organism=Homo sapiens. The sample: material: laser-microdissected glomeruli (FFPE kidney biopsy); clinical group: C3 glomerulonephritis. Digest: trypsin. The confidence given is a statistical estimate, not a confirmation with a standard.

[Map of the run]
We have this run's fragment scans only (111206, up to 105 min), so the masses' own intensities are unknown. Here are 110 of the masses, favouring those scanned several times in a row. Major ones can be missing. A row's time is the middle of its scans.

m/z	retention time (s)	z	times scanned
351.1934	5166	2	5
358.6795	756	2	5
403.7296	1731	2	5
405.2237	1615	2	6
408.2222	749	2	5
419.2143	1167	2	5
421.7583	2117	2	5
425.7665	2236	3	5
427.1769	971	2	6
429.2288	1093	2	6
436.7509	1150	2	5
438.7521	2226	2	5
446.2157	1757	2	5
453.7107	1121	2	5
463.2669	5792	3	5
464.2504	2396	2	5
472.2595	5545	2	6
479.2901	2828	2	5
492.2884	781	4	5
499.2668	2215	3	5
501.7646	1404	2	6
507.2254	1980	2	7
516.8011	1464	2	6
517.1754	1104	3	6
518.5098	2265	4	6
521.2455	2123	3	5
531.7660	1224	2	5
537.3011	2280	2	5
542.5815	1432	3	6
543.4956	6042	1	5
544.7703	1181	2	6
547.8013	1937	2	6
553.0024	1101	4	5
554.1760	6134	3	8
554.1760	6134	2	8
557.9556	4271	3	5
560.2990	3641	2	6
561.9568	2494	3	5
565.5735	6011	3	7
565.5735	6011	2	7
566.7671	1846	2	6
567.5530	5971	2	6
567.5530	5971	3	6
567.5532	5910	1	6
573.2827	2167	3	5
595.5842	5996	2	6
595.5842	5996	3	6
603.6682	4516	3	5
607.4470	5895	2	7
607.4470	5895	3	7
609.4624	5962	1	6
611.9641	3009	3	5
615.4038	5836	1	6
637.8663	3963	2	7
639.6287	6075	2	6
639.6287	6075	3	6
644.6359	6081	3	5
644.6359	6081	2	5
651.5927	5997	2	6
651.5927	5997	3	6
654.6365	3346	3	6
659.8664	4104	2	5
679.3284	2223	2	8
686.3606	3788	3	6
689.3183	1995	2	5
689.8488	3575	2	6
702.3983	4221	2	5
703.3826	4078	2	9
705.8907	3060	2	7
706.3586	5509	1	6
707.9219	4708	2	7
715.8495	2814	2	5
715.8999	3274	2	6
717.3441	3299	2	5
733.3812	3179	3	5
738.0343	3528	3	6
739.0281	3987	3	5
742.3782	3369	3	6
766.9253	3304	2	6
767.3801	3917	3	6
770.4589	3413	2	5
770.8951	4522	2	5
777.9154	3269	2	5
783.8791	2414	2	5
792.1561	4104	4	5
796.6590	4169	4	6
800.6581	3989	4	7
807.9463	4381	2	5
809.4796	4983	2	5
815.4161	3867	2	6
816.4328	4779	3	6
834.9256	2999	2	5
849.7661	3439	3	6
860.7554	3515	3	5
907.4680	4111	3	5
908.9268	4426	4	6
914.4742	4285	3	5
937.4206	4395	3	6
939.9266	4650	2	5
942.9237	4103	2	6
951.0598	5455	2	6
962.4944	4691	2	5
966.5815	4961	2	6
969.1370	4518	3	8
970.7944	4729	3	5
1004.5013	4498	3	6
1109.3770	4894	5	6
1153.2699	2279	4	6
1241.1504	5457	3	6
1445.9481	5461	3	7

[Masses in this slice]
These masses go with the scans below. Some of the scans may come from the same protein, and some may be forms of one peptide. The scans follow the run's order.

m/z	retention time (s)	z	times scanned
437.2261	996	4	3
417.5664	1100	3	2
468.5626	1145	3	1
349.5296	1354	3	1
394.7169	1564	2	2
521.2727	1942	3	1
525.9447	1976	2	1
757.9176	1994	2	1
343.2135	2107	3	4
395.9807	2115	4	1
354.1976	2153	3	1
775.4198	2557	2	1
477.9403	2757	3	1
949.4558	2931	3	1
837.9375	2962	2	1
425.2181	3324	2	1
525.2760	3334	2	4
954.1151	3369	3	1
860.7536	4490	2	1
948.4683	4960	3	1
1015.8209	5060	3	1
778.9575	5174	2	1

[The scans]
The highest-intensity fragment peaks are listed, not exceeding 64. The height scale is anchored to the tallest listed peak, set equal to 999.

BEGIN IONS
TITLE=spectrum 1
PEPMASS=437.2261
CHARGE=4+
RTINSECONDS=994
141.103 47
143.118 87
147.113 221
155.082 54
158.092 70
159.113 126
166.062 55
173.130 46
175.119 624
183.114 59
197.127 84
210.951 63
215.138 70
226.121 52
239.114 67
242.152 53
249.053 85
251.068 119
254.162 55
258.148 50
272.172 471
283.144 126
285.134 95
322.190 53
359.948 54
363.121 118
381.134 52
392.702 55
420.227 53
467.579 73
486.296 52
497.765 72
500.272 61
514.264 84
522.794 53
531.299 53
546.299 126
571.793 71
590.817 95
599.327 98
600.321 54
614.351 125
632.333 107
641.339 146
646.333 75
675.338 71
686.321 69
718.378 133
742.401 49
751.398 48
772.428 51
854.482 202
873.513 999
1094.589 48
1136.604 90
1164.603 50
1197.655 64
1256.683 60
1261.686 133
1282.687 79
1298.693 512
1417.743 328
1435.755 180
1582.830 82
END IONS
Explained peaks:
  158.092 y1-NH3
  175.119 y1
  254.162 y2-H2O
  272.172 y2
  283.144 a2
  497.765 y9-NH3^2
  590.817 y11-NH3^2
  599.327 y11^2
  641.339 y12-NH3^2
  718.378 y13^2
  1197.655 y11
  1298.693 y12
  1417.743 y13-H2O
  1435.755 y13
  1582.830 y14
Peptide call: YFHTSVSRPGRGEPR [90%]
Protein: HLA class I histocompatibility antigen, alpha chain E (HLA-E, P13747)

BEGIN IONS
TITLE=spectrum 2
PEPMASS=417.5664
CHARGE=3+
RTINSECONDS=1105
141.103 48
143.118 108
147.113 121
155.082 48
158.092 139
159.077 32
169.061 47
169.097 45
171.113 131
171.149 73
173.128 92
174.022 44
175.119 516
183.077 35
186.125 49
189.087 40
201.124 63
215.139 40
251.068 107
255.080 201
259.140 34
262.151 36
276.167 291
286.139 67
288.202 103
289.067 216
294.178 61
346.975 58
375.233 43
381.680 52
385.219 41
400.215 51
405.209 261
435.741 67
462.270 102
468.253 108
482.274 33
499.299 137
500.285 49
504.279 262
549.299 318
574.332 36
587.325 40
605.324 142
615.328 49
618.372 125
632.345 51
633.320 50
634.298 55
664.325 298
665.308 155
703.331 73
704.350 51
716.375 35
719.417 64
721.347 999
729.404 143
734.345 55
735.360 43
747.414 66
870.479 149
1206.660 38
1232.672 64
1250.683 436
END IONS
Explained peaks:
  158.092 y1-NH3
  175.119 y1
  259.140 y2-NH3
  276.167 y2
  405.209 y3
  482.274 b4-NH3
  499.299 b4
  504.279 y4
  605.324 y5
  719.417 a6
  729.404 b6-H2O
  735.360 y6-NH3
  747.414 b6
  1250.683 prec
Peptide call: K[Methyl]RAEFTVETR [85%]
Protein: Filamin-A (FLNA, P21333)

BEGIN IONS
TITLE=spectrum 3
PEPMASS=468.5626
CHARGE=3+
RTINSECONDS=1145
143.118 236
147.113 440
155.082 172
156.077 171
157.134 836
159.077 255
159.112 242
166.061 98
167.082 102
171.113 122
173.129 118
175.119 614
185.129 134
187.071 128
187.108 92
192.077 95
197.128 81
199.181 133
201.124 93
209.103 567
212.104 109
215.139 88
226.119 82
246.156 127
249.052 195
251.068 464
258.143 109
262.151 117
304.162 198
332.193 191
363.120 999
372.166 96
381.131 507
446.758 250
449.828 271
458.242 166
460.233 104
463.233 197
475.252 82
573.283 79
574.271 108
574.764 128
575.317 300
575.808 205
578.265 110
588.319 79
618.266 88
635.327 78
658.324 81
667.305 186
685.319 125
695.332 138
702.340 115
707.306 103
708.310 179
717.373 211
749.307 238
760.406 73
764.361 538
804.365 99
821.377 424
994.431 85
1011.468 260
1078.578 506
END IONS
Explained peaks:
  147.113 y1
  157.134 a2
  185.129 b2
  258.143 y2-NH3
  332.193 y3
  463.233 y4
  574.271 y5-NH3
  574.764 y9^2
  702.340 prec^2
  994.431 y8-NH3
  1011.468 y8
Peptide call: AIAHYEQQMGQK [99%]
Protein: Guanylate-binding protein 1 (GBP1, P32455) (or a close relative)

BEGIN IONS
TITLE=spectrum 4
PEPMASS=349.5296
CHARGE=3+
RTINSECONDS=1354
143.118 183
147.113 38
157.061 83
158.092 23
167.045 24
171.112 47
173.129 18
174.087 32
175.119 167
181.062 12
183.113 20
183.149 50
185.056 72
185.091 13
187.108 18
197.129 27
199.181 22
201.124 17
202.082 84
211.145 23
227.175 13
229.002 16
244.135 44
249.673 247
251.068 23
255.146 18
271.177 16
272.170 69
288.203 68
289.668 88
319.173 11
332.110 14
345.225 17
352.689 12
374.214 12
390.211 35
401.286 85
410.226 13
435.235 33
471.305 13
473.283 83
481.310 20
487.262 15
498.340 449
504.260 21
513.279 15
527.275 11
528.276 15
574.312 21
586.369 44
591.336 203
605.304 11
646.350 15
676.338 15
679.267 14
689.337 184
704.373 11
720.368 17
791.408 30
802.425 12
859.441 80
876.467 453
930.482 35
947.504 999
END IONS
Explained peaks:
  143.118 a2
  158.092 y1-NH3
  171.112 b2
  175.119 y1
  255.146 y2-NH3
  272.170 y2
  410.226 y6^2
  435.235 y3
  574.312 y4-NH3
  591.336 y4
  689.337 y5-NH3
  802.425 y6-NH3
  859.441 y7-NH3
  876.467 y7
  930.482 y8-NH3
  947.504 y8
Peptide call: VAGIDRYPR [99%]
Protein: Large ribosomal subunit protein eL27 (RPL27, P61353)

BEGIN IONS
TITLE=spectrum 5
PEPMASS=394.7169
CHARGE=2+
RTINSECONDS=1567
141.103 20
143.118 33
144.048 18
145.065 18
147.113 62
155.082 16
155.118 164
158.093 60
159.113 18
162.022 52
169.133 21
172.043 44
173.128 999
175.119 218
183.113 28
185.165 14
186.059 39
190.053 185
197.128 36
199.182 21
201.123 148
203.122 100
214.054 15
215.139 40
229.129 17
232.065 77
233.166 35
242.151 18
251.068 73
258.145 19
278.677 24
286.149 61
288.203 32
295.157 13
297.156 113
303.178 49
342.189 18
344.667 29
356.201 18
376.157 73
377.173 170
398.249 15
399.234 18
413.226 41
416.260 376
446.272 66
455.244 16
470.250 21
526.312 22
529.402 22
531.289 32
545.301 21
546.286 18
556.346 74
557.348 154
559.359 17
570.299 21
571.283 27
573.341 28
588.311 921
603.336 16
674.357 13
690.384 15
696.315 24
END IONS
Explained peaks:
  158.093 y1-NH3
  173.128 a2
  175.119 y1
  183.113 b2-H2O
  201.123 b2
  229.129 y2-NH3
  242.151 int(LGA)
  258.145 b3
  286.149 y3-NH3
  303.178 y3
  398.249 y4-H2O
  399.234 y4-NH3
  416.260 y4
  531.289 y5
  570.299 y6-H2O
  571.283 y6-NH3
  588.311 y6
Peptide call: SIGDLGAR [85%]
Protein: Methylthioribose-1-phosphate isomerase (MRI1, Q9BV20)

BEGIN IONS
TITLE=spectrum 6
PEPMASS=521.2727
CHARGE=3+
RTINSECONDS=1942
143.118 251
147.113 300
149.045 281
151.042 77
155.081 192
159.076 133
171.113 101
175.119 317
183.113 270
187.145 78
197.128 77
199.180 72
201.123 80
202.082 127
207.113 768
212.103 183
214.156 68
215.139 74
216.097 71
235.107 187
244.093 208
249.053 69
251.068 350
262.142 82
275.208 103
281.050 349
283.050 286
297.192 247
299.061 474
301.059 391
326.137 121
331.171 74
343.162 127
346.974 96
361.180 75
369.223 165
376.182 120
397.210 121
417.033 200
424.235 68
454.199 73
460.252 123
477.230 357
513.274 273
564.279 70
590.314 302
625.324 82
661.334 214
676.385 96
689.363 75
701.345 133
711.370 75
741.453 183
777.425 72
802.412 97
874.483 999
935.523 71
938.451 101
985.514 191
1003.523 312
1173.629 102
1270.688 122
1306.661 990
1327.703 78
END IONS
Explained peaks:
  147.113 y1
  207.113 a2
  212.103 int(GPG)
  235.107 b2
  275.208 y2
  397.210 int(PGIE)
  424.235 y12^3
  676.385 y6
  777.425 y7
  874.483 y8
  985.514 y9-H2O
  1003.523 y9
  1173.629 y11
  1270.688 y12
  1327.703 y13
Peptide call: AYGPGIEPTGNMVKK [99%]
Protein: Filamin-A (FLNA, P21333)

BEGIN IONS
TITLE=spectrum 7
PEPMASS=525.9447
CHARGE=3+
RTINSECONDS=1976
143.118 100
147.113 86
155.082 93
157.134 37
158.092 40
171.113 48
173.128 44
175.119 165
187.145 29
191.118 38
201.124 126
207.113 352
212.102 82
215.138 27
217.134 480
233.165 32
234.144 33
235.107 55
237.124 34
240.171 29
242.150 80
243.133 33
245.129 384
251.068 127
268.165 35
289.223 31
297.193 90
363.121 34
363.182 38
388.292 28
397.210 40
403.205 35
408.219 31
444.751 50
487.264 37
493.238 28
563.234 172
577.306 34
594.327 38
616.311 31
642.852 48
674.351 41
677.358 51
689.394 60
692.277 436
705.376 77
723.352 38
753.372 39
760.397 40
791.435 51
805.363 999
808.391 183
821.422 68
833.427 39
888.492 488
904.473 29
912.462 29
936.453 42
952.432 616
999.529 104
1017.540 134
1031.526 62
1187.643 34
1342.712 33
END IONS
Compared with scan 6, the neutral mass is about 14.02 Da heavier. Recurring here: that scan's b2 and y1. Moved by the same mass: scan 6's y2 to 289.223, y8 to 888.492, y9 to 1017.540, y11 to 1187.643.
Explained peaks:
  147.113 y1
  207.113 a2
  212.102 int(GPG)
  235.107 b2
  268.165 int(PGI)
  289.223 y2
  388.292 y3
  397.210 int(PGIE)
  444.751 y8^2
  594.327 y11^2
  642.852 y12^2
  888.492 y8
  999.529 y9-H2O
  1017.540 y9
  1187.643 y11
Peptide call: AYGPGIEPTGNMVK[Methyl]K [85%]
Protein: Filamin-A (FLNA, P21333)

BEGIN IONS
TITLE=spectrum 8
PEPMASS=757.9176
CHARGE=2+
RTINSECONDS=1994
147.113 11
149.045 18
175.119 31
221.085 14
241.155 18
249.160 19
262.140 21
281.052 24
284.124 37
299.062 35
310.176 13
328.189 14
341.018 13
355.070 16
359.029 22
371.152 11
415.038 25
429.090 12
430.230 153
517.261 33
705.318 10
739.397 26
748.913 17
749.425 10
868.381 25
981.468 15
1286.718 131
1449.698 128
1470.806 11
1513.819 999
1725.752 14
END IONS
Explained peaks:
  175.119 y1
  748.913 prec-H2O^2
  1286.718 y13
Peptide call: LDLTGTSGTAVPARR [60%]
Protein: Heat shock 70 kDa protein 12A (HSPA12A, O43301), if the peptide is right

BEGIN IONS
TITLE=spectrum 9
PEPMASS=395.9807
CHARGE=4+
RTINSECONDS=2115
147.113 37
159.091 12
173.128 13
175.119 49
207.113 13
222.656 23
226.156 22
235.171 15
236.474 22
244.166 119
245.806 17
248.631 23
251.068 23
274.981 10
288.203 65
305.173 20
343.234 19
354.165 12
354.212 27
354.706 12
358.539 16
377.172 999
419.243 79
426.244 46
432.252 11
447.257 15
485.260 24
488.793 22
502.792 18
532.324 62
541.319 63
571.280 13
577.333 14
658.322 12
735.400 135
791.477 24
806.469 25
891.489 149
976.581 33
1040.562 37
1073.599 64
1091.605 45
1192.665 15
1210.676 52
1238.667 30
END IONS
Explained peaks:
  147.113 y1
  226.156 y2-H2O
  244.166 y2
  245.806 b6^3
  343.234 y3
  447.257 int(ISFV)
  502.792 b9^2
  541.319 b4
  577.333 y5
  735.400 b6
  891.489 b8
  1073.599 b10-H2O
  1091.605 b10
  1210.676 a11
  1238.667 b11
Peptide call: RLRN[Deamidated]GHVGISFVPK [85%]
Protein: Filamin-A (FLNA, P21333)

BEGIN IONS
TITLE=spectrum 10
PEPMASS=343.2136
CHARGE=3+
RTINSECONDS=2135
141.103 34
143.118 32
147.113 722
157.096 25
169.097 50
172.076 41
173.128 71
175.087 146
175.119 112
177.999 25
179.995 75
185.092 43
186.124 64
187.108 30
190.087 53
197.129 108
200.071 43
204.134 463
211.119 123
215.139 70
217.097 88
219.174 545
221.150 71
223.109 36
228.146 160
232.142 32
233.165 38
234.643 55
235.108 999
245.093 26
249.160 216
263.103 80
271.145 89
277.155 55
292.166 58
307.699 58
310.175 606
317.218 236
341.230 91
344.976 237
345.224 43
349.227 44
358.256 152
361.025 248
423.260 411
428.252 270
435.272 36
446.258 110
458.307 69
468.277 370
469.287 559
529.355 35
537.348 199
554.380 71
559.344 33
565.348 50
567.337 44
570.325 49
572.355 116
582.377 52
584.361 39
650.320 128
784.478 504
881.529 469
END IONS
Explained peaks:
  147.113 y1
  186.124 y2-H2O
  187.108 y2-NH3
  204.134 y2
  211.119 b2-NH3
  228.146 b2
  317.218 y3
  341.230 b3
  428.252 y4-H2O
  446.258 y4
  469.287 b4
  554.380 a5
  559.344 y5
  565.348 b5-NH3
  582.377 b5
  881.529 b8
Peptide call: ARLQIEIGK [99%]
Protein: Lamin-B2 (LMNB2, Q03252)

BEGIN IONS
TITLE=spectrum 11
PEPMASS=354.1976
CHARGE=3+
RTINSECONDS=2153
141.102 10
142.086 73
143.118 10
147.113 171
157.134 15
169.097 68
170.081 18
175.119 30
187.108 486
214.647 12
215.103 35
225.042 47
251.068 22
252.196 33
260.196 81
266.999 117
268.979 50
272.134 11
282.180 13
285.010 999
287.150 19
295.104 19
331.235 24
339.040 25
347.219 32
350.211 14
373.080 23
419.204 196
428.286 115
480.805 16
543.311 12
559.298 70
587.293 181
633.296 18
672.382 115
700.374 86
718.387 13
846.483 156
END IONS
Explained peaks:
  147.113 y1
  187.108 a2
  214.647 y4^2
  215.103 b2
  260.196 y2
  282.180 int(PAL)
  331.235 y3
  350.211 y6^2
  419.204 int(FRD)
  428.286 y4
  543.311 y5
  633.296 b5
  846.483 y7
Peptide call: DVFRDPALK [99%]
Protein: Large ribosomal subunit protein eL27 (RPL27, P61353)

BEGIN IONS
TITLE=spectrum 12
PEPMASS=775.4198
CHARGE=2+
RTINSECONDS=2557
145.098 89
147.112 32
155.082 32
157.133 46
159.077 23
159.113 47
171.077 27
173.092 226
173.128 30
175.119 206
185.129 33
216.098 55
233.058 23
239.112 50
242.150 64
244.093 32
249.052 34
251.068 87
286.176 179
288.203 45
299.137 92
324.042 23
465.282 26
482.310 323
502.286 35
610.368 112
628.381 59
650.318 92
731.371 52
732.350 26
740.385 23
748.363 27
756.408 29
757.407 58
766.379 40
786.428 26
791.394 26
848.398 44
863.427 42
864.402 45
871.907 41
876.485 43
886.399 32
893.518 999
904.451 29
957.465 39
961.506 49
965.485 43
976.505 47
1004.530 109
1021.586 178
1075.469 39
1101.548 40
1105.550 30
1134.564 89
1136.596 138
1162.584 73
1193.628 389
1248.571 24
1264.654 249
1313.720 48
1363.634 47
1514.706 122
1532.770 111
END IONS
Explained peaks:
  145.098 a2
  155.082 b2-H2O
  157.133 int(AL-CO)
  173.092 b2
  175.119 y1
  185.129 int(AL)
  216.098 int(DQ-CO)
  242.150 int(LAG)
  244.093 int(DQ)
  286.176 b3
  288.203 y2
  465.282 y4-NH3
  482.310 y4
  502.286 y9-H2O^2
  610.368 y5
  893.518 y8
  1021.586 y9
  1193.628 y11
  1264.654 y12
Peptide call: TALAGDQPSVQPPLR [99%]
Protein: Filamin-A (FLNA, P21333)

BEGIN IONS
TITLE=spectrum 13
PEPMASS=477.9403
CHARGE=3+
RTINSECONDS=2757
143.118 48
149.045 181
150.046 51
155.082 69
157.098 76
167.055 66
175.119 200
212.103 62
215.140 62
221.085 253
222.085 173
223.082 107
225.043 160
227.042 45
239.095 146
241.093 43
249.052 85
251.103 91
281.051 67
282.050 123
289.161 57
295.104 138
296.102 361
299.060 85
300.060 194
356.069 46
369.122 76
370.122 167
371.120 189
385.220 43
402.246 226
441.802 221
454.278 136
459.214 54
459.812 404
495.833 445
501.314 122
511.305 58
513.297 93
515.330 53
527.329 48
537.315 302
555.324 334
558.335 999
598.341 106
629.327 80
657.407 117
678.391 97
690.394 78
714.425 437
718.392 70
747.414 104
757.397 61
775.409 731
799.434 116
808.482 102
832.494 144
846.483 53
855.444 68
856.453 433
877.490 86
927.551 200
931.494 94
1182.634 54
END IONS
Explained peaks:
  157.098 int(GV)
  175.119 y1
  215.140 int(LT)
  289.161 y2
  385.220 y3-NH3
  402.246 y3
  454.278 b4
  501.314 y4
  527.329 a5
  537.315 b5-H2O
  555.324 b5
  558.335 y5
  657.407 y6
  690.394 a6
  714.425 y7
  718.392 b6
  747.414 a7
  757.397 b7-H2O
  775.409 b7
  877.490 y8
  931.494 b9
Peptide call: RSPLTYGVGVLNR [99%]
Protein: Heat shock 70 kDa protein 12A (HSPA12A, O43301) (or a close relative)

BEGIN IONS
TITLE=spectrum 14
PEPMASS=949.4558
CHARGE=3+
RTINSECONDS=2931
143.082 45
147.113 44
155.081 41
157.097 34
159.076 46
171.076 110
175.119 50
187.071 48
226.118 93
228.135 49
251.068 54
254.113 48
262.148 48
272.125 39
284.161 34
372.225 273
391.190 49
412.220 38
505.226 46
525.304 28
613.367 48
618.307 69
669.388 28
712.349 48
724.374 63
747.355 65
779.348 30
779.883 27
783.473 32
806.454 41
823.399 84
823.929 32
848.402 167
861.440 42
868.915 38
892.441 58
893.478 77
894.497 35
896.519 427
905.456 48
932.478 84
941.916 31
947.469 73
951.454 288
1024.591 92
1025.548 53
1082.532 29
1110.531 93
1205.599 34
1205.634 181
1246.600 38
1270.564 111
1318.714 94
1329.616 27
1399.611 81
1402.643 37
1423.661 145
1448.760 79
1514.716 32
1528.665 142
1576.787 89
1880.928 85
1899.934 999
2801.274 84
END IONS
Explained peaks:
  147.113 y1
  254.113 int(SPS-H2O)
  272.125 int(SPS)
  505.226 y4
  618.307 y5
  669.388 b7
  724.374 b15^2
  747.355 y6
  779.883 b16-H2O^2
  806.454 b8
  848.402 y7
  868.915 b17^2
  893.478 b9
  947.469 y8
  1110.531 y9
  1205.634 b13
  1270.564 y10
  1318.714 b14
  1399.611 y11
  1528.665 y12
  1576.787 b16
Peptide call: GAIDAK[Methyl]VHSPSGALEEC[Carbamidomethyl]YVTEIDQDK [60%]; else GAID[Methyl]AKVHSPSGALEEC[Carbamidomethyl]YVTEIDQDK [5%]
Protein: Filamin-A (FLNA, P21333), if the peptide is right

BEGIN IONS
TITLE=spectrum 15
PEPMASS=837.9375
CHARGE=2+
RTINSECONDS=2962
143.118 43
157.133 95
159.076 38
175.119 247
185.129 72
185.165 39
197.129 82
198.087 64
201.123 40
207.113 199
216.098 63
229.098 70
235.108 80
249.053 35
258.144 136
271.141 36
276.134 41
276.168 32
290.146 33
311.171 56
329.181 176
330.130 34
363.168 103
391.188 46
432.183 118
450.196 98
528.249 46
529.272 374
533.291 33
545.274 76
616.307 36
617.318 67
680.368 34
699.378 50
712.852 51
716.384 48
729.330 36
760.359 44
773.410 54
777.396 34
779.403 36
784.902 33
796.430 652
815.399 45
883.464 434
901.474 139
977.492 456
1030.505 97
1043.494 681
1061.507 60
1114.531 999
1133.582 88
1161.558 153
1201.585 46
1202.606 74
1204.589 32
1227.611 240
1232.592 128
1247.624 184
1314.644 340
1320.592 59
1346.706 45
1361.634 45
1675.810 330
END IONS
Explained peaks:
  159.076 b2
  201.123 y2-NH3
  258.144 b3
  311.171 b4-H2O
  329.181 b4
  533.291 y5
  977.492 y9
  1133.582 y10
  1247.624 y11
Peptide call: TGVAVNK[Formyl]PAEFTVDAK [90%]
Protein: Filamin-A (FLNA, P21333)

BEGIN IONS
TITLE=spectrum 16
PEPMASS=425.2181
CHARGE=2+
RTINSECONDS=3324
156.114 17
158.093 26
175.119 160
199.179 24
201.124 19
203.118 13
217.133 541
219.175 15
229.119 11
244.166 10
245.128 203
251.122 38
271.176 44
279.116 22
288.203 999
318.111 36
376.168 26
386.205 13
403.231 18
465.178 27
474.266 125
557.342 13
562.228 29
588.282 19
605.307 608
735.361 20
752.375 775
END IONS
Explained peaks:
  158.093 y1-NH3
  175.119 y1
  201.124 int(DI-CO)
  217.133 a2
  229.119 int(DI)
  245.128 b2
  251.122 int(FM-CO)
  271.176 y2-NH3
  279.116 int(FM)
  288.203 y2
  318.111 int(MAD)
  376.168 b3
  386.205 y3-NH3
  403.231 y3
  465.178 int(FMAD)
  474.266 y4
  562.228 b5
  588.282 y5-NH3
  605.307 y5
  752.375 y6
Peptide call: PFMADIR [99%]
Protein: Filamin-A (FLNA, P21333)

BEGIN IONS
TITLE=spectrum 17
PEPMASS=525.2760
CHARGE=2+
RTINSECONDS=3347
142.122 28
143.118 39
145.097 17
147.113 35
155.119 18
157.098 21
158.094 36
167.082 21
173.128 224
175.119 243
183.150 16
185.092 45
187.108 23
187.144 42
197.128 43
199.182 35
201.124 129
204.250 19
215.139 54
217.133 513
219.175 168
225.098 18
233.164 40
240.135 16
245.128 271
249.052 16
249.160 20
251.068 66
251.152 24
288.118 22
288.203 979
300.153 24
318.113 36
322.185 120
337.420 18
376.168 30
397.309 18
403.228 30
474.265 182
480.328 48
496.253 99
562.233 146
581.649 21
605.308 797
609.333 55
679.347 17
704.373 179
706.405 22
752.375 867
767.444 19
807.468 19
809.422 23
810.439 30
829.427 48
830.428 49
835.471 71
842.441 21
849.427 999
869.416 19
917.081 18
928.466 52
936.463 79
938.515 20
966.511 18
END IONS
Compared with scan 16, this peptide measures about 200.12 Da heavier. Recurring here: scan 16's y1, y2, y3, y4, y5 and y6.
Explained peaks:
  157.098 int(SP-CO)
  158.094 y1-NH3
  167.082 int(SP-H2O)
  173.128 a2
  175.119 y1
  185.092 int(SP)
  201.124 b2
  217.133 int(PF-CO)
  245.128 int(PF)
  288.203 y2
  300.153 int(ADI)
  318.113 int(MAD)
  376.168 int(PFM)
  403.228 y3
  474.265 y4
  562.233 int(PFMAD)
  605.308 y5
  752.375 y6
  849.427 y7
  936.463 y8
Peptide call: LSPFMADIR [99%]
Protein: Filamin-A (FLNA, P21333)

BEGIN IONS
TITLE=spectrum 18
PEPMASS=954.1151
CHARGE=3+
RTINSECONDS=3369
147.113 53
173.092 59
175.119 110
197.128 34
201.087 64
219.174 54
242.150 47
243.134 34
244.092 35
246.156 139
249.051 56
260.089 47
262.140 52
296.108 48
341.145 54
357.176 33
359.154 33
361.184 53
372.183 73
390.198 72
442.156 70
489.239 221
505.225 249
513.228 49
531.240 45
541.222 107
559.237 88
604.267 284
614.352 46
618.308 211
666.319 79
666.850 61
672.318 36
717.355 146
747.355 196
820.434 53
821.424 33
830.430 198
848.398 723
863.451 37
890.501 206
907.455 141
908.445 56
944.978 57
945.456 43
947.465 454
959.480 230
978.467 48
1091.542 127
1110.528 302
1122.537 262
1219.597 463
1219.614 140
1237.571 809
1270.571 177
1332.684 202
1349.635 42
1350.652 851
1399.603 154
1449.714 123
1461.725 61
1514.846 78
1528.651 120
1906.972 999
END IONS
Explained peaks:
  147.113 y1
  242.150 b3
  262.140 y2
  357.176 b4
  372.183 y3-H2O
  390.198 y3
  505.225 y4
  618.308 y5
  666.850 b14^2
  747.355 y6
  820.434 b8
  848.398 y7
  907.455 b9
  947.465 y8
  1091.542 b11
  1110.528 y9
  1219.614 b13
  1270.571 y10
  1332.684 b14
  1399.603 y11
  1461.725 b15
  1528.651 y12
Peptide call: GAIDAK[Formyl]VHSPSGALEEC[Carbamidomethyl]YVTEIDQDK [90%]
Protein: Filamin-A (FLNA, P21333)

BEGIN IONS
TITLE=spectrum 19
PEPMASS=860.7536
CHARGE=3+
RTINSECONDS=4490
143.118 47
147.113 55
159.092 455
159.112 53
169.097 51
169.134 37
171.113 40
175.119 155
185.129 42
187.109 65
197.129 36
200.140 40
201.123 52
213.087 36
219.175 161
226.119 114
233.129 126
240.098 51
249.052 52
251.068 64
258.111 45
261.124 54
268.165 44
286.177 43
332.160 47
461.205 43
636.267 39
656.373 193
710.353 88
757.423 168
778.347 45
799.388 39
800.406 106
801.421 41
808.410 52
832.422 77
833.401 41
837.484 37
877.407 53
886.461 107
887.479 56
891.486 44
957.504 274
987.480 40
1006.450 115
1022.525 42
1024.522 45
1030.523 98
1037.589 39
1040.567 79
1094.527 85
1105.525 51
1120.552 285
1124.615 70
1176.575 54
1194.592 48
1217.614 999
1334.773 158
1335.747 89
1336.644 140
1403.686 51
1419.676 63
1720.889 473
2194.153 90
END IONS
Explained peaks:
  143.118 int(AV-CO)
  159.092 imm. W
  171.113 int(AV)
  175.119 y1
  185.129 int(AL)
  233.129 int(PY-CO)
  261.124 int(PY)
  332.160 int(PYA)
  461.205 int(PYAE)
  656.373 y6
  757.423 y7
  778.347 b9
  877.407 b10
  886.461 y8
  957.504 y9
  1006.450 b11
  1094.527 y20-H2O^2
  1105.525 b12
  1120.552 y10
  1176.575 b13
  1217.614 y11
  1403.686 y12
Peptide call: AAGSSGFEAVEVAWPYAETPEALAR at M+1 [99%]
Protein: Putative hydroxypyruvate isomerase (HYI, Q5T013)

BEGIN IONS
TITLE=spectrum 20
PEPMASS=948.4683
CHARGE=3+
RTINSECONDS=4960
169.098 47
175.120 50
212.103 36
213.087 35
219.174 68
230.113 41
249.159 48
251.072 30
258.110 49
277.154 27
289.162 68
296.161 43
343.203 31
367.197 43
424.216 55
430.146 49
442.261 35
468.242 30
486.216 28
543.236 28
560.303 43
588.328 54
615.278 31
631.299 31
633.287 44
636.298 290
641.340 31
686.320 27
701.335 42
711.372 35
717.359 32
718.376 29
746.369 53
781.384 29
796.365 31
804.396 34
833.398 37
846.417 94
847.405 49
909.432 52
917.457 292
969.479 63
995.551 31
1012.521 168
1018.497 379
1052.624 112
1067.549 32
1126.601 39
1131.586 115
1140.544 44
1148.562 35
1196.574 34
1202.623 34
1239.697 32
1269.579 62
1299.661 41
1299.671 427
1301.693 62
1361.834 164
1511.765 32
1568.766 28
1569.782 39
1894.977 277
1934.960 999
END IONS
Explained peaks:
  169.098 int(PA)
  175.120 y1
  212.103 int(TAG-H2O)
  213.087 int(PD)
  230.113 int(TAG)
  249.159 int(LY-CO)
  258.110 int(QE)
  277.154 int(LY)
  289.162 y3
  296.161 int(PPT)
  367.197 int(PPTA)
  588.328 y5
  615.278 b5-H2O
  633.287 b5
  641.340 y12-H2O^2
  717.359 y6
  718.376 a6
  746.369 b6
  846.417 y7
  909.432 b7
  917.457 y8
  1018.497 y9
  1131.586 y10
  1202.623 y11
  1299.671 y12
  1511.765 y14
  1568.766 y15
  1569.782 y15+i
  1934.960 y19
Peptide call: LFQEDLYPPTAGPDPALTAEEWLGGR [99%]
Protein: Coronin-1A (CORO1A, P31146)

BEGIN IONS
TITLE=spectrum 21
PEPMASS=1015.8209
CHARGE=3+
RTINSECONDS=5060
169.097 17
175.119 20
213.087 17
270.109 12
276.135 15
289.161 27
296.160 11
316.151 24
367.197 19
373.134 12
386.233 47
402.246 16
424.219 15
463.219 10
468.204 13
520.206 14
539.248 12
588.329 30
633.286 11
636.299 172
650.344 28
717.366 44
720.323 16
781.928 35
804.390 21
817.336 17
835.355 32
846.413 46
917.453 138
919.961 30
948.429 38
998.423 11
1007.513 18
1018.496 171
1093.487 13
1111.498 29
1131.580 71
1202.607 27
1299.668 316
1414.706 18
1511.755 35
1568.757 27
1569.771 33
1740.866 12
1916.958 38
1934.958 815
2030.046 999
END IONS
Compared with scan 20, this peptide measures about 202.06 Da heavier. Shared peaks include that scan's y8, y9, y10, y11, y12, y14, y15 and y19. Moved by the same mass: that scan's b5 to 835.355 (b7 here), b6 to 948.429 (b8 here), b7 to 1111.498 (b9 here).
Explained peaks:
  169.097 int(PA)
  175.119 y1
  213.087 int(PD)
  270.109 int(GPD)
  276.135 int(FQ)
  289.161 y3
  296.160 int(PPT)
  316.151 b3
  367.197 int(PPTA)
  373.134 int(QED)
  402.246 y4
  424.219 int(PPTAG)
  463.219 b4
  520.206 int(FQED)
  539.248 int(PTAGPD)
  588.329 y5
  650.344 y12^2
  717.366 y6
  720.323 b6
  817.336 b7-H2O
  835.355 b7
  846.413 y7
  917.453 y8
  948.429 b8
  1018.496 y9
  1093.487 b9-H2O
  1111.498 b9
  1131.580 y10
  1202.607 y11
  1299.668 y12
  1414.706 y13
  1511.755 y14
  1568.757 y15
  1569.771 y15+i
  1740.866 y17
  1916.958 y19-H2O
  1934.958 y19
Peptide call: SDLFQEDLYPPTAGPDPALTAEEWLGGR [99%]
Protein: Coronin-1A (CORO1A, P31146)

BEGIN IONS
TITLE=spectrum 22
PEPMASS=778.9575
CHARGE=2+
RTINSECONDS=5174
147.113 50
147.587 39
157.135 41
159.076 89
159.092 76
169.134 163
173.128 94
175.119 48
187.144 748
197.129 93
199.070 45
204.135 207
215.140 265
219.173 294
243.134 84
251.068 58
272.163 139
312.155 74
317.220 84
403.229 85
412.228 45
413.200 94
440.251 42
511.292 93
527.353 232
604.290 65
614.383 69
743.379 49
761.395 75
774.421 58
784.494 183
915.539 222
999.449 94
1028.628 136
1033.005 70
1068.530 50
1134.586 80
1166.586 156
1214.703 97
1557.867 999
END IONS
Explained peaks:
  147.113 y1
  159.076 b2
  204.135 y2
  272.163 b3
  317.220 y3
  511.292 b6-H2O
  527.353 y5
  614.383 y6
  784.494 y8
  915.539 y9
  1028.628 y10
  1214.703 y12
Peptide call: SALASVIMGLSPILGK [99%]
Protein: Serine/threonine-protein phosphatase 2A 65 kDa regulatory subunit A alpha isoform (PPP2R1A, P30153)

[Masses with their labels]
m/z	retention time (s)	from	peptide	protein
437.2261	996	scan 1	YFHTSVSRPGRGEPR	HLA-E
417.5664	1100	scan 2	K[Methyl]RAEFTVETR	FLNA
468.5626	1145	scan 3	AIAHYEQQMGQK	GBP1 (or a close relative)
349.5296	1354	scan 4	VAGIDRYPR	RPL27
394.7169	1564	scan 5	SIGDLGAR	MRI1
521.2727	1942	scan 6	AYGPGIEPTGNMVKK	FLNA
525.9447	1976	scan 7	AYGPGIEPTGNMVK[Methyl]K	FLNA
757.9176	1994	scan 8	LDLTGTSGTAVPARR (uncertain)	HSPA12A, if the peptide is right
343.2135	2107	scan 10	ARLQIEIGK	LMNB2
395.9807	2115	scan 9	RLRN[Deamidated]GHVGISFVPK	FLNA
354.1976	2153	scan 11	DVFRDPALK	RPL27
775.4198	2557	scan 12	TALAGDQPSVQPPLR	FLNA
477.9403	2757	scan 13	RSPLTYGVGVLNR	HSPA12A (or a close relative)
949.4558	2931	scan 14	GAIDAK[Methyl]VHSPSGALEEC[Carbamidomethyl]YVTEIDQDK (uncertain)	FLNA, if the peptide is right
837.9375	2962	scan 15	TGVAVNK[Formyl]PAEFTVDAK	FLNA
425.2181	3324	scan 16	PFMADIR	FLNA
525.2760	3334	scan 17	LSPFMADIR	FLNA
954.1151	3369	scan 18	GAIDAK[Formyl]VHSPSGALEEC[Carbamidomethyl]YVTEIDQDK	FLNA
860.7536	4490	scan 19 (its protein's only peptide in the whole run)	AAGSSGFEAVEVAWPYAETPEALAR at M+1	HYI (rests on one peptide)
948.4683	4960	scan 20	LFQEDLYPPTAGPDPALTAEEWLGGR	CORO1A
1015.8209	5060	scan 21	SDLFQEDLYPPTAGPDPALTAEEWLGGR	CORO1A
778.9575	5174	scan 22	SALASVIMGLSPILGK	PPP2R1A

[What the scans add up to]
- Scans 2, 6, 7, 9, 12, 15, 16, 17 and 18: 8 peptides of Filamin-A (FLNA, P21333). These scans cover residues 286-309, 656-664, 685-700, 1739-1753, 2001-2014 and 2362-2387 of its 2647 residues. Scan 14 may belong here too.
- Scans 4 and 11: 2 peptides of Large ribosomal subunit protein eL27 (RPL27, P61353). These scans cover residues 43-51 and 99-107 of its 136 residues.
- Scans 20 and 21: 2 peptides of Coronin-1A (CORO1A, P31146). These scans cover residues 356-383 of its 461 residues.